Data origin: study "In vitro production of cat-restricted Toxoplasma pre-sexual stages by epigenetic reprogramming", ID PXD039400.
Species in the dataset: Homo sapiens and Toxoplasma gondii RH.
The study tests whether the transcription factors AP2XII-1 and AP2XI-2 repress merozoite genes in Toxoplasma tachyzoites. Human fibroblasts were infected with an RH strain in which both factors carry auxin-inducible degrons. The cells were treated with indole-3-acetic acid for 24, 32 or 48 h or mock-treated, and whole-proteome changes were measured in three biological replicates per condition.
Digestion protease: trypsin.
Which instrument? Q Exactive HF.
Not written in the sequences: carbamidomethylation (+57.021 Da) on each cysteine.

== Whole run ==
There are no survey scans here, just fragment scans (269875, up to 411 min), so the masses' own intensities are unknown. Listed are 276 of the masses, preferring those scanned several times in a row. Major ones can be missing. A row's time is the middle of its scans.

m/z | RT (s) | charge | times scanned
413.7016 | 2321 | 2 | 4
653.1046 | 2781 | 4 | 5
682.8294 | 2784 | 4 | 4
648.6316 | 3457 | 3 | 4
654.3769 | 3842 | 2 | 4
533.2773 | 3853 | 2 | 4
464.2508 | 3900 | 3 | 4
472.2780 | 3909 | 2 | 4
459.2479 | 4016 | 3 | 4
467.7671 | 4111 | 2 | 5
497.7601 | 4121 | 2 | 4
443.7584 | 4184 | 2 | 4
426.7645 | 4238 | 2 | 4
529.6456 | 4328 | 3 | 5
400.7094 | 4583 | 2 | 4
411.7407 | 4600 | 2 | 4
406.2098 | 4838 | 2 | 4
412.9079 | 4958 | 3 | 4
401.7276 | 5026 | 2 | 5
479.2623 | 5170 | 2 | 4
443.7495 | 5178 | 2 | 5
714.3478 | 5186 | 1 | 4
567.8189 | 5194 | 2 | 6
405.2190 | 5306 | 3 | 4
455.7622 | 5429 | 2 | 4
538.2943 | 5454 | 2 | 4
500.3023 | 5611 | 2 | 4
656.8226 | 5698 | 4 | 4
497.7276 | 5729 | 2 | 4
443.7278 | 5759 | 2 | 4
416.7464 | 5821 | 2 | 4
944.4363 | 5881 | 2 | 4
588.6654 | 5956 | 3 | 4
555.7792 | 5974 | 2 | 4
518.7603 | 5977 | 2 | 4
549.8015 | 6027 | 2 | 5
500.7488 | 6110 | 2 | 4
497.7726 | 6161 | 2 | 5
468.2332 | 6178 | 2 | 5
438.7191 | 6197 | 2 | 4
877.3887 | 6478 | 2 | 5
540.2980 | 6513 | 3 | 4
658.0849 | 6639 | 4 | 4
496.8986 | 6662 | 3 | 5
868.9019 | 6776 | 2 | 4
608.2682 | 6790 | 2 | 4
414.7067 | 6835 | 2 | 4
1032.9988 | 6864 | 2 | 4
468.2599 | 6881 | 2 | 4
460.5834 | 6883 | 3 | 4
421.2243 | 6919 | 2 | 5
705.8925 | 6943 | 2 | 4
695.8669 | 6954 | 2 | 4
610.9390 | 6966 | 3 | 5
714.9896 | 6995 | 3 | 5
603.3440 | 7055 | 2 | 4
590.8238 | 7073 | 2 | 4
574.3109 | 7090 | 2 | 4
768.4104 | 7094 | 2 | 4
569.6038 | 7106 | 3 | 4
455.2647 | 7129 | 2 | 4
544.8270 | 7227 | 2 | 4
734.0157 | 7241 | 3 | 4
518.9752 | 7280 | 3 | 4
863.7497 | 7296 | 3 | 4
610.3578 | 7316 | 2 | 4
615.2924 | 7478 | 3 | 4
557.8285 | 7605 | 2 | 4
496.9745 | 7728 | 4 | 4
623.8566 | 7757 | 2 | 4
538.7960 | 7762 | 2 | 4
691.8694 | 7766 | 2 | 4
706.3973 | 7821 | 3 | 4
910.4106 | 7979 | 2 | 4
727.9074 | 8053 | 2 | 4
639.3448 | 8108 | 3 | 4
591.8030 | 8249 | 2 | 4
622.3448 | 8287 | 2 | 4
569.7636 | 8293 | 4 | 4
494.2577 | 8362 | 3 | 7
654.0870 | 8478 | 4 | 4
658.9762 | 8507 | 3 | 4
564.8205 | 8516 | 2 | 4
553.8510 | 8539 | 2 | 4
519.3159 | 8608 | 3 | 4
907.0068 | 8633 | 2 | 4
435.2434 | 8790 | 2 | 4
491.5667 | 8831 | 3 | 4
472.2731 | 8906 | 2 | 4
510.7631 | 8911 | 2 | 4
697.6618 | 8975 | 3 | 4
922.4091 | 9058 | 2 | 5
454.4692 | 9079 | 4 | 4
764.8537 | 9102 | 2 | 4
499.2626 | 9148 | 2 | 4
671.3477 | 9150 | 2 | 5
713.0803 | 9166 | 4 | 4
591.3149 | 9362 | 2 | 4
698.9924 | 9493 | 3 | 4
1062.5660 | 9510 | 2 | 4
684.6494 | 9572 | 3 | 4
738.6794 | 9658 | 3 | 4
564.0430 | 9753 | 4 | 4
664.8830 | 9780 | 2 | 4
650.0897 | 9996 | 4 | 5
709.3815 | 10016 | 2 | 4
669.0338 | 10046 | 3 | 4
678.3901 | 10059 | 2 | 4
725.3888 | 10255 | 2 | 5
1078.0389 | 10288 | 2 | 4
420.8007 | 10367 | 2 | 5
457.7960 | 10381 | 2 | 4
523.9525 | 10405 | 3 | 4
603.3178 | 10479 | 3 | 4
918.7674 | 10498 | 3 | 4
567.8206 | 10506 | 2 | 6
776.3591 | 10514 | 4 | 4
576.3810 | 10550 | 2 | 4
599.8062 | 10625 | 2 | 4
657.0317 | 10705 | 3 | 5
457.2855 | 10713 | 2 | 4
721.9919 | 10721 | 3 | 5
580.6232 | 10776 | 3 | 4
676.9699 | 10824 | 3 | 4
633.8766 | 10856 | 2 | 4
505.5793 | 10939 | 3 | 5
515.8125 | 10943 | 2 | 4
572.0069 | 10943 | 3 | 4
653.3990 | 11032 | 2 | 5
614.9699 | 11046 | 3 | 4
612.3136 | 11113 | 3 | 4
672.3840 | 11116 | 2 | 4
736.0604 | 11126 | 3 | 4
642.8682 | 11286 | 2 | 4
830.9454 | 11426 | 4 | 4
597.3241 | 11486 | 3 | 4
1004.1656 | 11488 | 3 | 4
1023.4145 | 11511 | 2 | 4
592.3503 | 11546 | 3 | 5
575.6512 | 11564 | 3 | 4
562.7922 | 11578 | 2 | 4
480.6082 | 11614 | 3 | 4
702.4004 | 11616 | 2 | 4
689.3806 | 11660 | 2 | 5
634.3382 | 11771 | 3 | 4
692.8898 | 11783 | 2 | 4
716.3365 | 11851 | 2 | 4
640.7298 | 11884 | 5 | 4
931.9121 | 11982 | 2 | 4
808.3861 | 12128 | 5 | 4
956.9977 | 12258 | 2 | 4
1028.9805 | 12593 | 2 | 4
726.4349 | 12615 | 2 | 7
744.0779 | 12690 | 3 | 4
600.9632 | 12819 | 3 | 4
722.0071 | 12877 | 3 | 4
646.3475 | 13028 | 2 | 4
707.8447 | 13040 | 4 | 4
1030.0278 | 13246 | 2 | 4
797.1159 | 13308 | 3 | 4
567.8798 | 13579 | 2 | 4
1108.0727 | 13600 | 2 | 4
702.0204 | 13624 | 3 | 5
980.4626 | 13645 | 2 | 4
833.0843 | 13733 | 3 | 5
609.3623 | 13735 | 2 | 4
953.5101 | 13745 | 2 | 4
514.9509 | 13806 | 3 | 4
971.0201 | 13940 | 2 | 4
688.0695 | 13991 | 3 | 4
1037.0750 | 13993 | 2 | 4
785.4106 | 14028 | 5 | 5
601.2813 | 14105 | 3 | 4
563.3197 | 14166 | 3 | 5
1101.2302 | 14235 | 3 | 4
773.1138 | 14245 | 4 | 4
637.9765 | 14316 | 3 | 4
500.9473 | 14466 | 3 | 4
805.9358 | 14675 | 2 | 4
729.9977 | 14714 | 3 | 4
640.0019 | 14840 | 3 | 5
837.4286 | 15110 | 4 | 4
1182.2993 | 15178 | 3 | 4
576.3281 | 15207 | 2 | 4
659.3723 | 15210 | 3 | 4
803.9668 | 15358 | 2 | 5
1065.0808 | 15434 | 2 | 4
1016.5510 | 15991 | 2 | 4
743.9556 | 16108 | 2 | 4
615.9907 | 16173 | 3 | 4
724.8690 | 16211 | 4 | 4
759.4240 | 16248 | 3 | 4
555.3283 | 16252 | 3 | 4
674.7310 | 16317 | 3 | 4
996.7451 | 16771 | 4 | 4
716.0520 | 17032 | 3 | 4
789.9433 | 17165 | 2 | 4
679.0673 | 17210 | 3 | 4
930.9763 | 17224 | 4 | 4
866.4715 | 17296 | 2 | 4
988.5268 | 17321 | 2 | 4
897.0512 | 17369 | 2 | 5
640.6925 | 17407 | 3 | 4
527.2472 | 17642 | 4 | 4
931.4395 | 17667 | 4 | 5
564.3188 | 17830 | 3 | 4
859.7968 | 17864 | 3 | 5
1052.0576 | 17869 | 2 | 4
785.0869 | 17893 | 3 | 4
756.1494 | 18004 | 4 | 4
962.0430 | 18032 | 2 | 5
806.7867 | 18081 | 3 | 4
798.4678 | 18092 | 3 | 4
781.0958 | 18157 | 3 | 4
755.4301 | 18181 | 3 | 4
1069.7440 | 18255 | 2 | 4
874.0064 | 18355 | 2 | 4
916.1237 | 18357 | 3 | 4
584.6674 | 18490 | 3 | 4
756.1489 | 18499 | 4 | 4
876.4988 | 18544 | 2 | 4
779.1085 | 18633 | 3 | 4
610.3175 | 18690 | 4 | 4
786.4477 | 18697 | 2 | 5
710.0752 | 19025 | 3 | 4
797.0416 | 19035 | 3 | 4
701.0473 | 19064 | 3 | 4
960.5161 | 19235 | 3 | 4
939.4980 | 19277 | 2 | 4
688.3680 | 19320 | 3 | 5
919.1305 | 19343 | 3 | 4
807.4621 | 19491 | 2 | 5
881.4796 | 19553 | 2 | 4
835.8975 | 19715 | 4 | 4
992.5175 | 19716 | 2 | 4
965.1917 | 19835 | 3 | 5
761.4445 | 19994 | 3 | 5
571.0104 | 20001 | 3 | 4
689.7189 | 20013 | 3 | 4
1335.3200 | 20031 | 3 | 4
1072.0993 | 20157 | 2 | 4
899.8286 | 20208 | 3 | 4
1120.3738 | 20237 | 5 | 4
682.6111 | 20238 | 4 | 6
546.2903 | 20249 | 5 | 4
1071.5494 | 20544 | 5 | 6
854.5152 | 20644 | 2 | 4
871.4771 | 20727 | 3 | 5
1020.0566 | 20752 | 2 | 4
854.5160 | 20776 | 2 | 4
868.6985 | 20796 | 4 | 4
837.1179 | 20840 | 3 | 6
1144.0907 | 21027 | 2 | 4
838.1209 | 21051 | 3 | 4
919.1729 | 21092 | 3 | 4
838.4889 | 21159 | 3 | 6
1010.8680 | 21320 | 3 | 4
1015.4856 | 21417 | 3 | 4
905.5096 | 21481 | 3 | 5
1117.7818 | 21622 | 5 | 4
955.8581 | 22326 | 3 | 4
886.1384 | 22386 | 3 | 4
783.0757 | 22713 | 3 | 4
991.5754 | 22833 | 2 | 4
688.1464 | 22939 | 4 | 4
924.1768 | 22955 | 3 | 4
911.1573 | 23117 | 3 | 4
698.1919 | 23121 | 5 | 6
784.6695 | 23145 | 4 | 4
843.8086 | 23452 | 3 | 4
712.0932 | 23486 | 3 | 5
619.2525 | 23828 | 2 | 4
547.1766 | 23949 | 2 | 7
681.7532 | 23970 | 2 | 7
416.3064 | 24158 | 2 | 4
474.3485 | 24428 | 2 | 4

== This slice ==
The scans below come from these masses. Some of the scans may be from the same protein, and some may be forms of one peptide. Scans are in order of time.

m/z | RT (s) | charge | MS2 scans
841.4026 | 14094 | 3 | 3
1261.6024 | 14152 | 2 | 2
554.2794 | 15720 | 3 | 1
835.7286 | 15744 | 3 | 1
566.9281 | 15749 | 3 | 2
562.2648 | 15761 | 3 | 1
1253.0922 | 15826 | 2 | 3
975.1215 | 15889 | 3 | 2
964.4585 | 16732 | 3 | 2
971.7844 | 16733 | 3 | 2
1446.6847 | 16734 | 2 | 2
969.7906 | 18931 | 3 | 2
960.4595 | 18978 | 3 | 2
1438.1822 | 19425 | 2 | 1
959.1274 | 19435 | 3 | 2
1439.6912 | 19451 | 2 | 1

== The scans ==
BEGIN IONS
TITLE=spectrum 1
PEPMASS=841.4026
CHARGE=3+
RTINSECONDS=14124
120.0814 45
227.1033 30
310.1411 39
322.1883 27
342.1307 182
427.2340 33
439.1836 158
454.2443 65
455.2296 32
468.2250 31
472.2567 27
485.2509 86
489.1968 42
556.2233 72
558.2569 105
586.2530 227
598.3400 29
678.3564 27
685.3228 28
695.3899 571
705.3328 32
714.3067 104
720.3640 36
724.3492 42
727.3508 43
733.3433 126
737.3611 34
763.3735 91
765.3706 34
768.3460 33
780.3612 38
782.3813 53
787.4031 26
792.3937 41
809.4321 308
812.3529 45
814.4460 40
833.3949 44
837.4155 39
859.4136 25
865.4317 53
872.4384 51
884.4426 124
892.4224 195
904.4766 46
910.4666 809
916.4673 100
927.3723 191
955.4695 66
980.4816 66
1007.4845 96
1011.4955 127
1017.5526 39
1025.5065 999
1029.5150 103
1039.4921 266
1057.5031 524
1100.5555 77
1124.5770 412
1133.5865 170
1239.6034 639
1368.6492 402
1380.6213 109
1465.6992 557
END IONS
Fragment matches: 1025.5065 is y8; 1239.6034 is y10; 695.3899 is y5; 1465.6992 is y12; 1057.5031 is b9; 1124.5770 is y9; 1368.6492 is y11; 809.4321 is y6; 1039.4921 is b9-H2O; 586.2530 is PPDEF internal; 892.4224 is b8-H2O; 342.1307 is PDE internal; 439.1836 is PPDE internal; 733.3433 is y18^3; 1380.6213 is b12-H2O; 763.3735 is b7-H2O; 485.2509 is y3; 556.2233 is PEDVD internal; 454.2443 is b4-H2O; 120.0814 is immonium F; 489.1968 is PDEF internal; 724.3492 is y12-H2O^2; 310.1411 is PPD internal; 455.2296 is b4-NH3; 468.2250 is y3-NH3; 227.1033 is PE internal; 598.3400 is y4; 322.1883 is y2; 472.2567 is b4; 678.3564 is y5-NH3
Potential peptides:
#1 QPVFPPDEFPEDVDTNPIYFR | secure, 99%

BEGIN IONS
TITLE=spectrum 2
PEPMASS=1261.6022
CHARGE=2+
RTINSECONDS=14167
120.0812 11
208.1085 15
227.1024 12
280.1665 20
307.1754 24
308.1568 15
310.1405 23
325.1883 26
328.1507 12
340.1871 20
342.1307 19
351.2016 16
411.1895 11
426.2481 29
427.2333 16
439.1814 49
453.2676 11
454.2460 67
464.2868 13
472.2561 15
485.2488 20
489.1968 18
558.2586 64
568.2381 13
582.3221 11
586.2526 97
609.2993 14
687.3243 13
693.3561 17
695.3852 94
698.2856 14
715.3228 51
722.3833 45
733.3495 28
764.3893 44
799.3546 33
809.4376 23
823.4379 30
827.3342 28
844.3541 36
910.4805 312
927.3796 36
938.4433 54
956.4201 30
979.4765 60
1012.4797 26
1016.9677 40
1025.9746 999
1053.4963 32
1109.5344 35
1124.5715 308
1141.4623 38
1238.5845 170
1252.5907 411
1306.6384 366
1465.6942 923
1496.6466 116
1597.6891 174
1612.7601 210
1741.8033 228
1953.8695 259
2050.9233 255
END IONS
Same neutral mass as scan 1, at another charge. The peaks in common include that scan's b4, y3, y5, y6, y9 and y12.
Fragment matches: 1025.9746 is y17^2; 1465.6942 is y12; 1252.5907 is prec-H2O^2; 910.4805 is y7; 1124.5715 is y9; 1953.8695 is y16; 2050.9233 is y17; 1741.8033 is y14; 1612.7601 is y13; 586.2526 is PPDEF internal; 695.3852 is y5; 454.2460 is b4-H2O; 439.1814 is PPDE internal; 1016.9677 is y17-H2O^2; 733.3495 is y12^2; 325.1883 is b3; 307.1754 is b3-H2O; 310.1405 is PPD internal; 809.4376 is y6; 485.2488 is y3; 342.1307 is PDE internal; 489.1968 is PDEF internal; 208.1085 is b2-H2O; 308.1568 is b3-NH3; 472.2561 is b4; 227.1024 is PE internal; 120.0812 is immonium F
Potential peptides:
#1 QPVFPPDEFPEDVDTNPIYFR | secure, 99%

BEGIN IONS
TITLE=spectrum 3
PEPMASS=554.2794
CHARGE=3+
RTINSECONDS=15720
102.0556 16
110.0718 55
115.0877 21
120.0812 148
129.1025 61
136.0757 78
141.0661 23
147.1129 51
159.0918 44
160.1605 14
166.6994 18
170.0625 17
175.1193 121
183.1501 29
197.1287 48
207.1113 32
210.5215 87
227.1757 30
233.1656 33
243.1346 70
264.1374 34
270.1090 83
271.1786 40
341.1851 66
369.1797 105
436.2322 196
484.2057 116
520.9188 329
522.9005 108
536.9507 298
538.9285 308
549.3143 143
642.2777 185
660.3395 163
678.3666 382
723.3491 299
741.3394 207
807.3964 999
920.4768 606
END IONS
Fragment matches: 807.3964 is y6; 920.4768 is y7; 678.3666 is y5; 741.3394 is b8; 436.2322 is y3; 642.2777 is b7; 660.3395 is y5-H2O; 120.0812 is immonium F; 549.3143 is y4; 175.1193 is y1; 369.1797 is PGDV internal; 270.1090 is DPG internal; 243.1346 is IE internal; 141.0661 is b2-H2O; 102.0556 is immonium E
Potential peptides:
#1 GTDPGDVVIEELFNR | secure, 99%

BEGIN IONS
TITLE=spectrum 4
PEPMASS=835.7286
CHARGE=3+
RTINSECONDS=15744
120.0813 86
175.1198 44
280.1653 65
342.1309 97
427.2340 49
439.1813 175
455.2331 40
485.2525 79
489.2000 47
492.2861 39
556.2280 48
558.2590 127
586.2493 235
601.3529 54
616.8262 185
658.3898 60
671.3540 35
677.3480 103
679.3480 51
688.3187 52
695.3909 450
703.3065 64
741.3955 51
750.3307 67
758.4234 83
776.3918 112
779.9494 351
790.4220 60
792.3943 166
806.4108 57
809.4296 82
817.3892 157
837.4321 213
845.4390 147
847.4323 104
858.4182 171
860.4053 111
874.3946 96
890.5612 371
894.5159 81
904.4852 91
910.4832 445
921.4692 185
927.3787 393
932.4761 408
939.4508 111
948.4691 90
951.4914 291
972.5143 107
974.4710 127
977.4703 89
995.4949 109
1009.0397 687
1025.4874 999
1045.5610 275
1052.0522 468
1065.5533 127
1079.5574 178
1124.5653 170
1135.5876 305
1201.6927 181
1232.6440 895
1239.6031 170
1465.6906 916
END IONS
Relative to scan 1, this peptide measures about 17.02 Da lighter. Recurring here: that scan's y3, y5, y6, y8, y9, y10 and y12. Moved by the same mass: that scan's b4 to 455.2331.
Fragment matches: 1025.4874 is y8; 1465.6906 is y12; 695.3909 is y5; 910.4832 is y7; 586.2493 is PPDEF internal; 439.1813 is PPDE internal; 1124.5653 is y9; 1239.6031 is y10; 792.3943 is y6-NH3; 342.1309 is PDE internal; 120.0813 is immonium F; 809.4296 is y6; 485.2525 is y3; 280.1653 is a3; 427.2340 is a4; 556.2280 is PEDVD internal; 489.2000 is PDEF internal; 175.1198 is y1; 455.2331 is b4
Potential peptides:
#1 (pyro)-QPVFPPDEFPEDVDTNPIYFR | secure, 99%

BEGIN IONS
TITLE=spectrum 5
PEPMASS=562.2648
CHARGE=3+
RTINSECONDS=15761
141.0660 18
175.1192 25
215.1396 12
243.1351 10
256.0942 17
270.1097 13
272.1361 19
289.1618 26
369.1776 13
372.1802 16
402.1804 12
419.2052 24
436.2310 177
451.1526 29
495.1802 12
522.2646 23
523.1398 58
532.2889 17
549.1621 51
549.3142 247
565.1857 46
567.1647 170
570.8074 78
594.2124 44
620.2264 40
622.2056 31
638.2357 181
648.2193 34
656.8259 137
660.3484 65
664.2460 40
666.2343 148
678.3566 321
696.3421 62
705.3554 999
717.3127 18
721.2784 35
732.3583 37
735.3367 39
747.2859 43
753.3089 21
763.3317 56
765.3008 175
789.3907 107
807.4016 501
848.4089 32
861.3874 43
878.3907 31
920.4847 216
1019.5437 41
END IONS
Compared with scan 3, this peptide measures about 23.96 Da heavier. The peaks in common include scan 3's y1, y3, y4, y5, y6 and y7. Moved by the same mass: scan 3's b7 to 666.2343, b8 to 765.3008.
Fragment matches: 807.4016 is y6; 678.3566 is y5; 549.3142 is y4; 920.4847 is y7; 638.2357 is a7; 436.2310 is y3; 765.3008 is b8; 567.1647 is b6; 666.2343 is b7; 789.3907 is y6-H2O; 660.3484 is y5-H2O; 747.2859 is b8-H2O; 1019.5437 is y8; 648.2193 is b7-H2O; 878.3907 is b9; 289.1618 is y2; 175.1192 is y1; 419.2052 is y3-NH3; 272.1361 is y2-NH3; 141.0660 is b2-H2O; 532.2889 is y4-NH3; 372.1802 is IEE internal; 270.1097 is PGD internal; 369.1776 is PGDV internal; 215.1396 is IE-CO internal; 243.1351 is IE internal
Potential peptides:
#1 GTDPGDVVIEELFNR with an aluminium ion in place of three protons (+23.958 Da); the site is not settled | probable, 90%

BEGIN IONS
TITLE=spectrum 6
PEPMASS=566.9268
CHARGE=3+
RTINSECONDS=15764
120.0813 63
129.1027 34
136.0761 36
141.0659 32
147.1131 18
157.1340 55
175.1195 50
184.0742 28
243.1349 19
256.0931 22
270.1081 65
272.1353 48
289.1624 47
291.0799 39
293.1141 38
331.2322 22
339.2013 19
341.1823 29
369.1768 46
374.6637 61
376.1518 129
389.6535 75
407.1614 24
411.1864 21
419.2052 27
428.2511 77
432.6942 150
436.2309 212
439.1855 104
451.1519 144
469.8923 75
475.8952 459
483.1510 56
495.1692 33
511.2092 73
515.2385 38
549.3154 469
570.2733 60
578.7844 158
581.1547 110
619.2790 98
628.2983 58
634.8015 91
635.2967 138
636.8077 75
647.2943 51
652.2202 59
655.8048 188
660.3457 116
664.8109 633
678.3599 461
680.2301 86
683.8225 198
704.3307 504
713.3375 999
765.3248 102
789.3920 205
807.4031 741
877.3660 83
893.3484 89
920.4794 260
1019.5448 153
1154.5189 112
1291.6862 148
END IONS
Compared with scan 3, this peptide measures about 37.94 Da heavier. Shared peaks include that scan's y1, y3, y4, y5, y6 and y7. Moved by the same mass: scan 3's b7 to 680.2301.
Fragment matches: 713.3375 is y12^2; 807.4031 is y6; 664.8109 is y11^2; 704.3307 is y12-H2O^2; 549.3154 is y4; 678.3599 is y5; 475.8952 is y12^3; 920.4794 is y7; 436.2309 is y3; 789.3920 is y6-H2O; 655.8048 is y11-H2O^2; 1019.5448 is y8; 660.3457 is y5-H2O; 581.1547 is b6; 619.2790 is PGD(ca)VVI internal; 680.2301 is b7; 270.1081 is DPG internal; 120.0813 is immonium F; 175.1195 is y1; 272.1353 is y2-NH3; 289.1624 is y2; 141.0659 is b2-H2O; 419.2052 is y3-NH3; 256.0931 is b3-H2O; 243.1349 is IE internal
Potential peptides:
#1 GTDPGDVVIEELFNR, carrying a calcium ion in place of two protons (+37.947 Da) at an undetermined site | probable, 90%

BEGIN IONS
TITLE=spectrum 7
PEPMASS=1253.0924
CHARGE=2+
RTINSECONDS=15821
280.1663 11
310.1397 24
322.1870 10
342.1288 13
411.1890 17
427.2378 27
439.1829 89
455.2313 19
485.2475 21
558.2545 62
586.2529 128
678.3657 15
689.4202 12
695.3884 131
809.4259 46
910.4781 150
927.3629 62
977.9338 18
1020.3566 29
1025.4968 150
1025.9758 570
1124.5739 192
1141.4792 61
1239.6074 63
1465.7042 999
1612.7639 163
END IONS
The same neutral mass as scan 4, at another charge. Recurring here: scan 4's y3, y5, y6, y7, y8, y9, y10 and y12.
Fragment matches: 1465.7042 is y12; 1025.9758 is y17^2; 1124.5739 is y9; 1612.7639 is y13; 1025.4968 is y8; 910.4781 is y7; 695.3884 is y5; 586.2529 is PPDEF internal; 439.1829 is PPDE internal; 1239.6074 is y10; 809.4259 is y6; 310.1397 is PPD internal; 485.2475 is y3; 455.2313 is b4; 678.3657 is y5-NH3; 342.1288 is PDE internal; 280.1663 is a3; 322.1870 is y2
Potential peptides:
#1 (pyro)-QPVFPPDEFPEDVDTNPIYFR | secure, 99%

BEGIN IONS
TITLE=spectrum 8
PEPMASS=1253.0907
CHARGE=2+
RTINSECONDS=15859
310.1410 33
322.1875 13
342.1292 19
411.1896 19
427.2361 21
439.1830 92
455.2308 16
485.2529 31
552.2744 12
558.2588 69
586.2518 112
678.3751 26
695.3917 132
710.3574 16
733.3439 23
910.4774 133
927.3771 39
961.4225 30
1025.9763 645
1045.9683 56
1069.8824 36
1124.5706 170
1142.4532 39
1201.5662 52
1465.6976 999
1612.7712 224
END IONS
The same neutral mass as scan 4, in a different charge state, but 2 min later. Shared peaks include that scan's b4, y3, y5, y7, y9 and y12.
Fragment matches: 1465.6976 is y12; 1025.9763 is y17^2; 1612.7712 is y13; 1124.5706 is y9; 910.4774 is y7; 695.3917 is y5; 586.2518 is PPDEF internal; 439.1830 is PPDE internal; 310.1410 is PPD internal; 485.2529 is y3; 733.3439 is y12^2; 427.2361 is a4; 342.1292 is PDE internal; 455.2308 is b4; 322.1875 is y2; 552.2744 is b5
Potential peptides:
#1 (pyro)-QPVFPPDEFPEDVDTNPIYFR | probable, 90%

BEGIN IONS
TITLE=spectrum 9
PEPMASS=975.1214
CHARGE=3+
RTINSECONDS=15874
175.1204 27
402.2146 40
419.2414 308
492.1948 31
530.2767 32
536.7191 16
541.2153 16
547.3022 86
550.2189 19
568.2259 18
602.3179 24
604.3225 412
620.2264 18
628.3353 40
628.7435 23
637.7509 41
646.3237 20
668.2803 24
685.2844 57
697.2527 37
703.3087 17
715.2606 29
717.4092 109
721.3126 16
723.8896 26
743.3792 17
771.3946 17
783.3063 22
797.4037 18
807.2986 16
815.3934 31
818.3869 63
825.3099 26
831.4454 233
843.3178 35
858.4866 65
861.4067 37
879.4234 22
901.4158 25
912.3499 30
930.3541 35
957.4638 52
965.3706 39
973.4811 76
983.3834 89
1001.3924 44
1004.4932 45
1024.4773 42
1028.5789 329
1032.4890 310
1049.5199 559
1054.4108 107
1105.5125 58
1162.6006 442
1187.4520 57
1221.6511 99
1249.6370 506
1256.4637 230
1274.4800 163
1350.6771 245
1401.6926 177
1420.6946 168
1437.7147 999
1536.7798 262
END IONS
Fragment matches: 1437.7147 is y12; 1049.5199 is y8; 1249.6370 is y10; 1162.6006 is y9; 604.3225 is y5; 1032.4890 is y8-NH3; 419.2414 is y3; 1536.7798 is y13; 1350.6771 is y11; 831.4454 is y7; 1256.4637 is b12-H2O; 1420.6946 is y12-NH3; 1274.4800 is b12; 717.4092 is y6; 1054.4108 is b10-H2O; 983.3834 is b9-H2O; 547.3022 is y4; 1187.4520 is b11; 1001.3924 is b9; 402.2146 is y3-NH3; 697.2527 is b6-H2O; 930.3541 is b8; 843.3178 is b7; 530.2767 is y4-NH3; 912.3499 is b8-H2O; 715.2606 is b6; 175.1204 is y1; 825.3099 is b7-H2O; 550.2189 is b5-H2O; 568.2259 is b5
Potential peptides:
#1 TTSDYM(ox)QSAADSLVSTSLW(diox)NIGQPFR | probable, 90%

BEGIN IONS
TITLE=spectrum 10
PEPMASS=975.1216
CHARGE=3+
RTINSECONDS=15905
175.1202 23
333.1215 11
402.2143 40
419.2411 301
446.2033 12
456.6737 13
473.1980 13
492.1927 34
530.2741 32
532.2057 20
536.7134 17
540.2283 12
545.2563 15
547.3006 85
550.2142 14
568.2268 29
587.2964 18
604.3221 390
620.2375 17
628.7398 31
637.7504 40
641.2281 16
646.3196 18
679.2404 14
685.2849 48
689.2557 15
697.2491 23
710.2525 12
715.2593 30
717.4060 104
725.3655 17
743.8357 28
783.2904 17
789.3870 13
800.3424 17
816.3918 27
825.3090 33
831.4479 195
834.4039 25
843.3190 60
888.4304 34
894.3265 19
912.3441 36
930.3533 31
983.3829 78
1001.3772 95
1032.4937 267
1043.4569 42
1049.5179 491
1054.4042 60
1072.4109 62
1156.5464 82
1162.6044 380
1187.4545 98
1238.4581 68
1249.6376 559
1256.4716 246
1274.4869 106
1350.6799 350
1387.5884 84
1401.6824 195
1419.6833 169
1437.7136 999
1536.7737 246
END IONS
Same precursor as scan 9. Shared peaks include that scan's y6, y7, y8, y9, y10, y11, y12 and y13.
Fragment matches: 1437.7136 is y12; 1249.6376 is y10; 1049.5179 is y8; 604.3221 is y5; 1162.6044 is y9; 1350.6799 is y11; 419.2411 is y3; 1032.4937 is y8-NH3; 1536.7737 is y13; 1256.4716 is b12-H2O; 831.4479 is y7; 1274.4869 is b12; 717.4060 is y6; 1187.4545 is b11; 547.3006 is y4; 983.3829 is b9-H2O; 843.3190 is b7; 402.2143 is y3-NH3; 912.3441 is b8-H2O; 825.3090 is b7-H2O; 530.2741 is y4-NH3; 930.3533 is b8; 715.2593 is b6; 568.2268 is b5; 697.2491 is b6-H2O; 175.1202 is y1; 587.2964 is y5-NH3; 550.2142 is b5-H2O; 446.2033 is LW(diox)N internal; 540.2283 is a5; 333.1215 is W(diox)N internal
Potential peptides:
#1 TTSDYM(ox)QSAADSLVSTSLW(diox)NIGQPFR | probable, 90%

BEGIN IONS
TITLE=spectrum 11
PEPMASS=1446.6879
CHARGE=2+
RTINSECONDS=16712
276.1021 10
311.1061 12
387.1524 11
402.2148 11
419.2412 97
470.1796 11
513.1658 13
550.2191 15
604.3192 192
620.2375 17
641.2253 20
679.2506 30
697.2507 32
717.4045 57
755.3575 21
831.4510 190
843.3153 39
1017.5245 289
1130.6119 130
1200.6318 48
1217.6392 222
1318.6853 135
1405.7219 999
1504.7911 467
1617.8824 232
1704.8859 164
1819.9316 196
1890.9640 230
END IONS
Fragment matches: 1405.7219 is y12; 1504.7911 is y13; 1017.5245 is y8; 1617.8824 is y14; 1890.9640 is y17; 1217.6392 is y10; 1819.9316 is y16; 604.3192 is y5; 831.4510 is y7; 1704.8859 is y15; 1318.6853 is y11; 1130.6119 is y9; 419.2412 is y3; 717.4045 is y6; 1200.6318 is y10-NH3; 843.3153 is b7; 697.2507 is b6-H2O; 550.2191 is b5-H2O; 513.1658 is SDYM(ox) internal; 311.1061 is YM(ox) internal; 402.2148 is y3-NH3; 387.1524 is b4-H2O; 276.1021 is M(ox)Q internal
Potential peptides:
#1 TTSDYM(ox)QSAADSLVSTSLWNIGQPFR at M+1 | secure, 99%

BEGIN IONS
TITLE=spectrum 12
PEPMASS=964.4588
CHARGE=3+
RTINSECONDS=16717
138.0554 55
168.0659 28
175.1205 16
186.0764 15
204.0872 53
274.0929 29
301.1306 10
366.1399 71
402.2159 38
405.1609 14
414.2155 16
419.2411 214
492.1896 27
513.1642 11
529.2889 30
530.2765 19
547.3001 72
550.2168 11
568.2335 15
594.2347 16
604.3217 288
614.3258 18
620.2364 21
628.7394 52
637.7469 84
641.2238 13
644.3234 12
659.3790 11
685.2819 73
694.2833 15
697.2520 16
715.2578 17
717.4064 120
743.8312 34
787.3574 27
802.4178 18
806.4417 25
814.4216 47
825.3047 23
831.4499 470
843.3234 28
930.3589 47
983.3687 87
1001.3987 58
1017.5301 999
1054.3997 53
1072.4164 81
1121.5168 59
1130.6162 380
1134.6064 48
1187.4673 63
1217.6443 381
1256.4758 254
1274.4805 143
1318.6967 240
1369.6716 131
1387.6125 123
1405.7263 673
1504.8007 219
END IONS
Against scan 9, this peptide measures about 31.99 Da lighter. Shared peaks include scan 9's b11, b12, y1, y3, y4, y5, y6 and y7. Moved by the same mass: that scan's y8 to 1017.5301, y9 to 1130.6162, y10 to 1217.6443, y11 to 1318.6967, y12 to 1405.7263.
Fragment matches: 1017.5301 is y8; 1405.7263 is y12; 831.4499 is y7; 1217.6443 is y10; 1130.6162 is y9; 604.3217 is y5; 1256.4758 is b12-H2O; 1318.6967 is y11; 1504.8007 is y13; 419.2411 is y3; 1274.4805 is b12; 717.4064 is y6; 983.3687 is b9-H2O; 1072.4164 is b10; 547.3001 is y4; 1187.4673 is b11; 1001.3987 is b9; 930.3589 is b8; 814.4216 is y7-NH3; 402.2159 is y3-NH3; 529.2889 is y4-H2O; 843.3234 is b7; 825.3047 is b7-H2O; 530.2765 is y4-NH3; 715.2578 is b6; 697.2520 is b6-H2O; 414.2155 is LWN internal; 175.1205 is y1; 568.2335 is b5; 405.1609 is b4; 550.2168 is b5-H2O; 513.1642 is SDYM(ox) internal; 301.1306 is WN internal
Potential peptides:
#1 TTSDYM(ox)QSAADSLVSTSLWNIGQPFR | secure, 99%

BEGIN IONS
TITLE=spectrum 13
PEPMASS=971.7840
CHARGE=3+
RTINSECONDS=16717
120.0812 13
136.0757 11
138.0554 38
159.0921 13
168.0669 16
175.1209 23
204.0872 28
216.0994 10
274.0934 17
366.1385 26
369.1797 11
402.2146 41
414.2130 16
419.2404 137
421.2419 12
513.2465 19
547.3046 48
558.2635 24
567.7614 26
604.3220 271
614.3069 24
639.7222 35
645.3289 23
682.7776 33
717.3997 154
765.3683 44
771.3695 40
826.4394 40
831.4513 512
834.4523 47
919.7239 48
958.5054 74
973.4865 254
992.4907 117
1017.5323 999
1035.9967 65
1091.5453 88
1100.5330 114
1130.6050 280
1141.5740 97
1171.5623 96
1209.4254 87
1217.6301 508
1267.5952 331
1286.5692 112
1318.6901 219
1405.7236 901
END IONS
Against scan 12, this peptide measures about 21.98 Da heavier. The peaks in common include that scan's y5, y6, y7, y8, y9, y10, y11 and y12. Moved by the same mass: scan 12's b11 to 1209.4254.
Fragment matches: 1017.5323 is y8; 1405.7236 is y12; 831.4513 is y7; 1217.6301 is y10; 1130.6050 is y9; 604.3220 is y5; 1318.6901 is y11; 717.3997 is y6; 419.2404 is y3; 992.4907 is y18^2; 1091.5453 is y20-NH3^2; 1209.4254 is b11; 1035.9967 is y19^2; 547.3046 is y4; 402.2146 is y3-NH3; 175.1209 is y1; 414.2130 is LWN internal; 120.0812 is immonium F; 159.0921 is immonium W; 136.0757 is immonium Y; 216.0994 is QS internal
Potential peptides:
#1 TTSDYM(ox)QSAADSLVSTSLWNIGQPFR with a sodium ion in place of a proton (+21.982 Da) (unlocalised) | probable, 90%

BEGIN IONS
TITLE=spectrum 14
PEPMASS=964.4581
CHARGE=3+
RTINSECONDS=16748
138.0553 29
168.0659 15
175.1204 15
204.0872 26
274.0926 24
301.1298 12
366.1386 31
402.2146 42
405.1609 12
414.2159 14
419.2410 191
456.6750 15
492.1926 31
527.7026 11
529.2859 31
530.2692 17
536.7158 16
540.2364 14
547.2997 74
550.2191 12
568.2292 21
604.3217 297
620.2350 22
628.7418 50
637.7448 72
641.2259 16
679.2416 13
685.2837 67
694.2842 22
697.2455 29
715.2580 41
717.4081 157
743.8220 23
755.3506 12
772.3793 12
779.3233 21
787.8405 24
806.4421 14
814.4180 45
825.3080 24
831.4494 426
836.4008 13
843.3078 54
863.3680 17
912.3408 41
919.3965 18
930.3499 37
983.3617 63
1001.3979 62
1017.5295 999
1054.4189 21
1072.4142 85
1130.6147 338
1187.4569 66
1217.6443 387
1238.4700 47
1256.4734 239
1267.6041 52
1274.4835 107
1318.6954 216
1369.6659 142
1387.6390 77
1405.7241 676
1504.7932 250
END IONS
The same precursor as scan 12. Shared peaks include that scan's y6, y7, y8, y9, y10, y11, y12 and y13.
Fragment matches: 1017.5295 is y8; 1405.7241 is y12; 831.4494 is y7; 1217.6443 is y10; 1130.6147 is y9; 604.3217 is y5; 1504.7932 is y13; 1256.4734 is b12-H2O; 1318.6954 is y11; 419.2410 is y3; 717.4081 is y6; 1274.4835 is b12; 1072.4142 is b10; 547.2997 is y4; 1187.4569 is b11; 1001.3979 is b9; 814.4180 is y7-NH3; 402.2146 is y3-NH3; 912.3408 is b8-H2O; 715.2580 is b6; 930.3499 is b8; 529.2859 is y4-H2O; 697.2455 is b6-H2O; 825.3080 is b7-H2O; 568.2292 is b5; 779.3233 is b7-CH4SO; 1054.4189 is b10-H2O; 530.2692 is y4-NH3; 175.1204 is y1; 414.2159 is LWN internal; 405.1609 is b4; 550.2191 is b5-H2O; 301.1298 is WN internal
Potential peptides:
#1 TTSDYM(ox)QSAADSLVSTSLWNIGQPFR | secure, 99%

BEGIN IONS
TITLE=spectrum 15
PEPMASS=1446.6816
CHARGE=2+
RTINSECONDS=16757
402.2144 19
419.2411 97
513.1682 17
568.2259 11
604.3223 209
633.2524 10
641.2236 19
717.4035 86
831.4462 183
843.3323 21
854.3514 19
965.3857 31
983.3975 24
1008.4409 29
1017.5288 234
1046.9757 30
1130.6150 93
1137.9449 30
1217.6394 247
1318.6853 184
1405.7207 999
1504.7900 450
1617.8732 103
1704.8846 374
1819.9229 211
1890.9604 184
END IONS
Fragment matches: 1405.7207 is y12; 1504.7900 is y13; 1704.8846 is y15; 1217.6394 is y10; 1017.5288 is y8; 1819.9229 is y16; 604.3223 is y5; 1318.6853 is y11; 1890.9604 is y17; 831.4462 is y7; 1617.8732 is y14; 419.2411 is y3; 1130.6150 is y9; 717.4035 is y6; 843.3323 is b7; 402.2144 is y3-NH3; 513.1682 is SDYM(ox) internal; 568.2259 is b5
Potential peptides:
#1 TTSDYM(ox)QSAADSLVSTSLWNIGQPFR at M+1 | secure, 98%

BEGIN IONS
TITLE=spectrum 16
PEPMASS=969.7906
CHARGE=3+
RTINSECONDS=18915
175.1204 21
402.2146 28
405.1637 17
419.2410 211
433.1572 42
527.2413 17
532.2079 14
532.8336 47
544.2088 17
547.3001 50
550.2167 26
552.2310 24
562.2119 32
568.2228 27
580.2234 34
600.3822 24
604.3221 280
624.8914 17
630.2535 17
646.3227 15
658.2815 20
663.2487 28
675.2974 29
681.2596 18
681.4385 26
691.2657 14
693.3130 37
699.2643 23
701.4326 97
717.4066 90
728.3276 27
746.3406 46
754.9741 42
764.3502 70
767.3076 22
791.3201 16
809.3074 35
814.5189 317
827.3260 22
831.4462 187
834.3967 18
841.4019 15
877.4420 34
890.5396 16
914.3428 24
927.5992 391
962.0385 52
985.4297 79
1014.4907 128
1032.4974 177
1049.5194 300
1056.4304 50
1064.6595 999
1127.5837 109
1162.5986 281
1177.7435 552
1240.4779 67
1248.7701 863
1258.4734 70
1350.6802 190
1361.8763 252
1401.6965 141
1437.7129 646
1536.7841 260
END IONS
Against scan 9, the neutral mass is about 15.99 Da lighter. The peaks in common include scan 9's y5, y6, y7, y8, y9, y11, y12 and y13. Moved by the same mass: scan 9's b6 to 699.2643, b7 to 827.3260.
Fragment matches: 1437.7129 is y12; 1049.5194 is y8; 1162.5986 is y9; 604.3221 is y5; 1536.7841 is y13; 419.2410 is y3; 1350.6802 is y11; 831.4462 is y7; 1032.4974 is y8-NH3; 717.4066 is y6; 1240.4779 is b12-H2O; 547.3001 is y4; 1056.4304 is b10; 809.3074 is b7-H2O; 402.2146 is y3-NH3; 568.2228 is b5; 550.2167 is b5-H2O; 699.2643 is b6; 827.3260 is b7; 175.1204 is y1; 681.2596 is b6-H2O; 405.1637 is b4
Potential peptides:
#1 TTSDYMQSAADSLVSTSLW(diox)NIGQPFR | probable, 90%

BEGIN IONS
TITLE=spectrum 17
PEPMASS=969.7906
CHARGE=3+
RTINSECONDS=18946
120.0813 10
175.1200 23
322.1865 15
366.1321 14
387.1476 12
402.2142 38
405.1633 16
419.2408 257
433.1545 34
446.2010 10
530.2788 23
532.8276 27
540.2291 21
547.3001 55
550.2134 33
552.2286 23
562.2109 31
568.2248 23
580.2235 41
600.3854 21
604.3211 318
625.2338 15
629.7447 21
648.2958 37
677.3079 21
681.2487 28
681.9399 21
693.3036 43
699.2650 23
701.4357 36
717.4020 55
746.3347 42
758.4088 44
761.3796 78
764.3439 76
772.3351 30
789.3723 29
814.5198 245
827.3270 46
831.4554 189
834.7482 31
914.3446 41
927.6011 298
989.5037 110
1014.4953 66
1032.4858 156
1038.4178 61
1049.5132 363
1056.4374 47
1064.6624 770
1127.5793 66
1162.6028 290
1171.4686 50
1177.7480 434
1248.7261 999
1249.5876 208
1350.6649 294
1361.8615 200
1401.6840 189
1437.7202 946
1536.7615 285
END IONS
Same precursor as scan 16. Shared peaks include that scan's y5, y6, y7, y8, y9, y11, y12 and y13.
Fragment matches: 1437.7202 is y12; 1049.5132 is y8; 604.3211 is y5; 1350.6649 is y11; 1162.6028 is y9; 1536.7615 is y13; 419.2408 is y3; 831.4554 is y7; 1032.4858 is y8-NH3; 1038.4178 is b10-H2O; 547.3001 is y4; 717.4020 is y6; 1171.4686 is b11; 1056.4374 is b10; 827.3270 is b7; 914.3446 is b8; 402.2142 is y3-NH3; 550.2134 is b5-H2O; 681.2487 is b6-H2O; 699.2650 is b6; 175.1200 is y1; 568.2248 is b5; 530.2788 is y4-NH3; 540.2291 is a5; 405.1633 is b4; 322.1865 is y2; 366.1321 is SDY internal; 387.1476 is b4-H2O; 120.0813 is immonium F; 446.2010 is LW(diox)N internal
Potential peptides:
#1 TTSDYMQSAADSLVSTSLW(diox)NIGQPFR | probable, 90%

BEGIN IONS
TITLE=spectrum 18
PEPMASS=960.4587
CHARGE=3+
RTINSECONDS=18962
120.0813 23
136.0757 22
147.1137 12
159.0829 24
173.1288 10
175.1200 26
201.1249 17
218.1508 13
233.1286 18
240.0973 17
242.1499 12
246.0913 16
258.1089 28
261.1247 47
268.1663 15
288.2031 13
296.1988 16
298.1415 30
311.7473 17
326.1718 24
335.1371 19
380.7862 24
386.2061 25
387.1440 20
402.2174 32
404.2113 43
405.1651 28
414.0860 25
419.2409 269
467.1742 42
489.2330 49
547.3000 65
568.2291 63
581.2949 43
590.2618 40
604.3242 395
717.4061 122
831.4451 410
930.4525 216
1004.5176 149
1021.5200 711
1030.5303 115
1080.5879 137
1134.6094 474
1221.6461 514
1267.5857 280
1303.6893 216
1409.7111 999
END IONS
Fragment matches: 1409.7111 is y12; 1021.5200 is y8; 1221.6461 is y10; 1134.6094 is y9; 831.4451 is y7; 604.3242 is y5; 419.2409 is y3; 717.4061 is y6; 547.3000 is y4; 568.2291 is b5; 402.2174 is y3-NH3; 258.1089 is AAD internal; 405.1651 is b4; 175.1200 is y1; 120.0813 is immonium F; 136.0757 is immonium Y; 387.1440 is b4-H2O; 201.1249 is SL internal; 173.1288 is SL-CO internal
Potential peptides:
#1 TTSDYMQSAADSLVSTSLW(kyn)NIGQPFR | uncertain, 40%
#2 none of these | uncertain, 60%

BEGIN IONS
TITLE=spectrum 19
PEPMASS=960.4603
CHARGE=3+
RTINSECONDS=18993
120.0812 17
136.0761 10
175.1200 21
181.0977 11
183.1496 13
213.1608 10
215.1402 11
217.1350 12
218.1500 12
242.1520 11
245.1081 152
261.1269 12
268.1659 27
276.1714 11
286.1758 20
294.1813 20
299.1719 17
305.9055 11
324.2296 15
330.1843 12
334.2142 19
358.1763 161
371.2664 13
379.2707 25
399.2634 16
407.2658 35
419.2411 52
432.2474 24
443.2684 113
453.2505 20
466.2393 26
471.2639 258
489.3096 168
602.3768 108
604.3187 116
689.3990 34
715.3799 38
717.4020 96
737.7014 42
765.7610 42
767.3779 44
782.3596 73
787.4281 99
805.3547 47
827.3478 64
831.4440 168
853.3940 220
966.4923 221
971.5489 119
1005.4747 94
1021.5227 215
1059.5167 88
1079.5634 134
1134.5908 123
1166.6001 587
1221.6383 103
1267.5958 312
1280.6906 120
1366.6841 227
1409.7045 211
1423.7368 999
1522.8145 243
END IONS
Fragment matches: 1021.5227 is y8; 1409.7045 is y12; 831.4440 is y7; 1134.5908 is y9; 604.3187 is y5; 1221.6383 is y10; 717.4020 is y6; 419.2411 is y3; 175.1200 is y1; 120.0812 is immonium F; 136.0761 is immonium Y
Potential peptides:
#1 TTSDYMQSAADSLVSTSLW(kyn)NIGQPFR | uncertain, 40%
#2 none of these | uncertain, 60%

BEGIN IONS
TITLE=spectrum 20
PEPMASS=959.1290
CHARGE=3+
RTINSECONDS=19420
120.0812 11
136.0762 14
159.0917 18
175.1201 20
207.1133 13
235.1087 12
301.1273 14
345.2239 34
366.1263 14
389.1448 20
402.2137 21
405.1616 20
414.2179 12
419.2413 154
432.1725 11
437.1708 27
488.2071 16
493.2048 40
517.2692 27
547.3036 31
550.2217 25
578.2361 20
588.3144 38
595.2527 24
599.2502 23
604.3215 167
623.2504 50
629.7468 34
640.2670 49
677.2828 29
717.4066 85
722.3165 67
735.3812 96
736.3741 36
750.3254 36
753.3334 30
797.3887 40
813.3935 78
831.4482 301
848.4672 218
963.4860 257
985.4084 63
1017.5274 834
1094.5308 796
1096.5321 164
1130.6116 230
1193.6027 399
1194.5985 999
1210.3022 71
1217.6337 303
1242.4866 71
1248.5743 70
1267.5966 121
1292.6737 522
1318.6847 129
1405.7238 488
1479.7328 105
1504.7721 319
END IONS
Compared with scan 14, this peptide measures about 15.99 Da lighter. Shared peaks include scan 14's y5, y6, y7, y8, y9, y10, y11 and y12.
Fragment matches: 1017.5274 is y8; 1405.7238 is y12; 1217.6337 is y10; 831.4482 is y7; 1130.6116 is y9; 604.3215 is y5; 419.2413 is y3; 1318.6847 is y11; 717.4066 is y6; 547.3036 is y4; 550.2217 is b5-H2O; 402.2137 is y3-NH3; 175.1201 is y1; 405.1616 is b4; 159.0917 is immonium W; 136.0762 is immonium Y; 301.1273 is WN internal; 120.0812 is immonium F
Potential peptides:
#1 TTSDYMQSAADSLVSTSLWNIGQPFR | secure, 99%
Probable second peptide in the scan: YASDWVVMDLFAGDVAR (2+), giving 235.1087 is b2; 345.2239 is y3; 437.1708 is b4; 588.3144 is y6; 623.2504 is b5; 722.3165 is b6; 735.3812 is y7; 848.4672 is y8; 963.4860 is y9; 1094.5308 is y10; 1193.6027 is y11; 1292.6737 is y12

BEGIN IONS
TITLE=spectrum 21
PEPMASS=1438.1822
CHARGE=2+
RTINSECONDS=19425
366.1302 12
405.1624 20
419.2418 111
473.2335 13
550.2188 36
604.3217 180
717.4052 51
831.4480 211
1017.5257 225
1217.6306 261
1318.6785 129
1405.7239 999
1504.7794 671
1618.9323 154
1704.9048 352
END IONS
Same neutral mass as scan 20, at another charge and at about the same time. Recurring here: scan 20's y3, y5, y6, y7, y8, y10, y11 and y12.
Fragment matches: 1405.7239 is y12; 1504.7794 is y13; 1704.9048 is y15; 1217.6306 is y10; 1017.5257 is y8; 831.4480 is y7; 604.3217 is y5; 1318.6785 is y11; 419.2418 is y3; 717.4052 is y6; 550.2188 is b5-H2O; 405.1624 is b4; 366.1302 is SDY internal
Potential peptides:
#1 TTSDYMQSAADSLVSTSLWNIGQPFR | probable, 90%

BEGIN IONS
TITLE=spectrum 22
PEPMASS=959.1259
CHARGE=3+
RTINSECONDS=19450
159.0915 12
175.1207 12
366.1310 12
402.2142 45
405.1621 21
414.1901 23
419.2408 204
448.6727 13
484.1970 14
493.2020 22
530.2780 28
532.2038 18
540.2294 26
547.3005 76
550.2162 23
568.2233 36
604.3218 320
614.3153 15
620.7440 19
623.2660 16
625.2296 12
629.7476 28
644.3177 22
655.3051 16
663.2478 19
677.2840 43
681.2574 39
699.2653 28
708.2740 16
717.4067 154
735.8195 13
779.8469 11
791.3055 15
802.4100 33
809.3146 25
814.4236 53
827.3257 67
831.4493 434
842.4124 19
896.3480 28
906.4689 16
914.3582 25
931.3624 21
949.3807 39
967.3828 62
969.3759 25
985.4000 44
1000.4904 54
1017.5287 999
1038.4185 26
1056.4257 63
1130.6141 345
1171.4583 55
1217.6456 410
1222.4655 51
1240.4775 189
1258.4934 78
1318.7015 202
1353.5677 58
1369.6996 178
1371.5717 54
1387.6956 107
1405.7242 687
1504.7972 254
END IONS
The same neutral mass as scan 21, at another charge and at about the same time. The peaks in common include that scan's y5, y6, y7, y8, y10, y11, y12 and y13.
Fragment matches: 1017.5287 is y8; 1405.7242 is y12; 831.4493 is y7; 1217.6456 is y10; 1130.6141 is y9; 604.3218 is y5; 1504.7972 is y13; 419.2408 is y3; 1318.7015 is y11; 1240.4775 is b12-H2O; 717.4067 is y6; 1258.4934 is b12; 547.3005 is y4; 827.3257 is b7; 1056.4257 is b10; 967.3828 is b9-H2O; 1353.5677 is b13-H2O; 1171.4583 is b11; 1371.5717 is b13; 814.4236 is y7-NH3; 402.2142 is y3-NH3; 985.4000 is b9; 681.2574 is b6-H2O; 568.2233 is b5; 896.3480 is b8-H2O; 699.2653 is b6; 530.2780 is y4-NH3; 1038.4185 is b10-H2O; 540.2294 is a5; 809.3146 is b7-H2O; 914.3582 is b8; 550.2162 is b5-H2O; 405.1621 is b4; 175.1207 is y1; 366.1310 is SDY internal; 159.0915 is immonium W
Potential peptides:
#1 TTSDYMQSAADSLVSTSLWNIGQPFR | secure, 99%

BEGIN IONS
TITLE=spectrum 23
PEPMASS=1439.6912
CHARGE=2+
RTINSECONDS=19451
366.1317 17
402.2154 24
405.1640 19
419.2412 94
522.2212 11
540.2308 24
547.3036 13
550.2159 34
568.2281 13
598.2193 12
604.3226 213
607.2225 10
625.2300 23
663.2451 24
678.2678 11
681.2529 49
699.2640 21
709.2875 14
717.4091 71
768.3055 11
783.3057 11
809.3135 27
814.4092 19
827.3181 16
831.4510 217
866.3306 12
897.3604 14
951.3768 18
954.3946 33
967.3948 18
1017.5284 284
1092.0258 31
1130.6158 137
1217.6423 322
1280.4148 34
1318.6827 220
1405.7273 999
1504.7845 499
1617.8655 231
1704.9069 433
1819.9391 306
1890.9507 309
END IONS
Fragment matches: 1405.7273 is y12; 1504.7845 is y13; 1704.9069 is y15; 1217.6423 is y10; 1890.9507 is y17; 1819.9391 is y16; 1017.5284 is y8; 1617.8655 is y14; 1318.6827 is y11; 831.4510 is y7; 604.3226 is y5; 1130.6158 is y9; 419.2412 is y3; 717.4091 is y6; 681.2529 is b6-H2O; 550.2159 is b5-H2O; 809.3135 is b7-H2O; 540.2308 is a5; 402.2154 is y3-NH3; 699.2640 is b6; 405.1640 is b4; 814.4092 is y7-NH3; 967.3948 is b9-H2O; 366.1317 is SDY internal; 827.3181 is b7; 568.2281 is b5; 547.3036 is y4
Potential peptides:
#1 TTSDYMQSAADSLVSTSLWNIGQPFR at M+3 | secure, 99%

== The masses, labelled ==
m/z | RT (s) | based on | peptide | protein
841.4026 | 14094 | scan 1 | QPVFPPDEFPEDVDTNPIYFR | ROP8
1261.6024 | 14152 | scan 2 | QPVFPPDEFPEDVDTNPIYFR | ROP8
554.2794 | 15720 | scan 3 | GTDPGDVVIEELFNR | ROP8
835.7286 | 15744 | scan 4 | (pyro)-QPVFPPDEFPEDVDTNPIYFR | ROP8
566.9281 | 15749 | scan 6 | GTDPGDVVIEELFNR and a calcium ion in place of two protons (+37.947 Da), position not fixed by the fragments | ROP8
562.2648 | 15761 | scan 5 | GTDPGDVVIEELFNR and an aluminium ion in place of three protons (+23.958 Da), position not fixed by the fragments | ROP8
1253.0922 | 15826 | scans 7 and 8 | (pyro)-QPVFPPDEFPEDVDTNPIYFR | ROP8
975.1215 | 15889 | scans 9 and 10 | TTSDYM(ox)QSAADSLVSTSLW(diox)NIGQPFR | ROP8
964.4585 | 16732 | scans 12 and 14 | TTSDYM(ox)QSAADSLVSTSLWNIGQPFR | ROP8
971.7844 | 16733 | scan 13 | TTSDYM(ox)QSAADSLVSTSLWNIGQPFR with a sodium ion in place of a proton (+21.982 Da); the site is not settled | ROP8
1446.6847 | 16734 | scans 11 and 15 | TTSDYM(ox)QSAADSLVSTSLWNIGQPFR at M+1 | ROP8
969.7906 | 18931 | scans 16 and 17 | TTSDYMQSAADSLVSTSLW(diox)NIGQPFR | ROP8
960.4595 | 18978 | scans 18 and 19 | TTSDYMQSAADSLVSTSLW(kyn)NIGQPFR (only a guess) | ROP8, if the peptide is right
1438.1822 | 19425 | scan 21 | TTSDYMQSAADSLVSTSLWNIGQPFR | ROP8
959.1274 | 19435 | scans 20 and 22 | TTSDYMQSAADSLVSTSLWNIGQPFR | ROP8
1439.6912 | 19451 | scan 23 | TTSDYMQSAADSLVSTSLWNIGQPFR at M+3 | ROP8

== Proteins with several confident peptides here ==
- Scans 1, 2, 3, 4, 5, 6, 7, 8, 9, 10, 11, 12, 13, 14, 15, 16, 17, 20, 21, 22 and 23: 3 peptides of Rhoptry protein 8 (ROP8, A0A0B5KXC2, Toxoplasma gondii). These scans cover residues 186-221 and 229-254 of its 575 residues. Scans 18 and 19 may belong here too.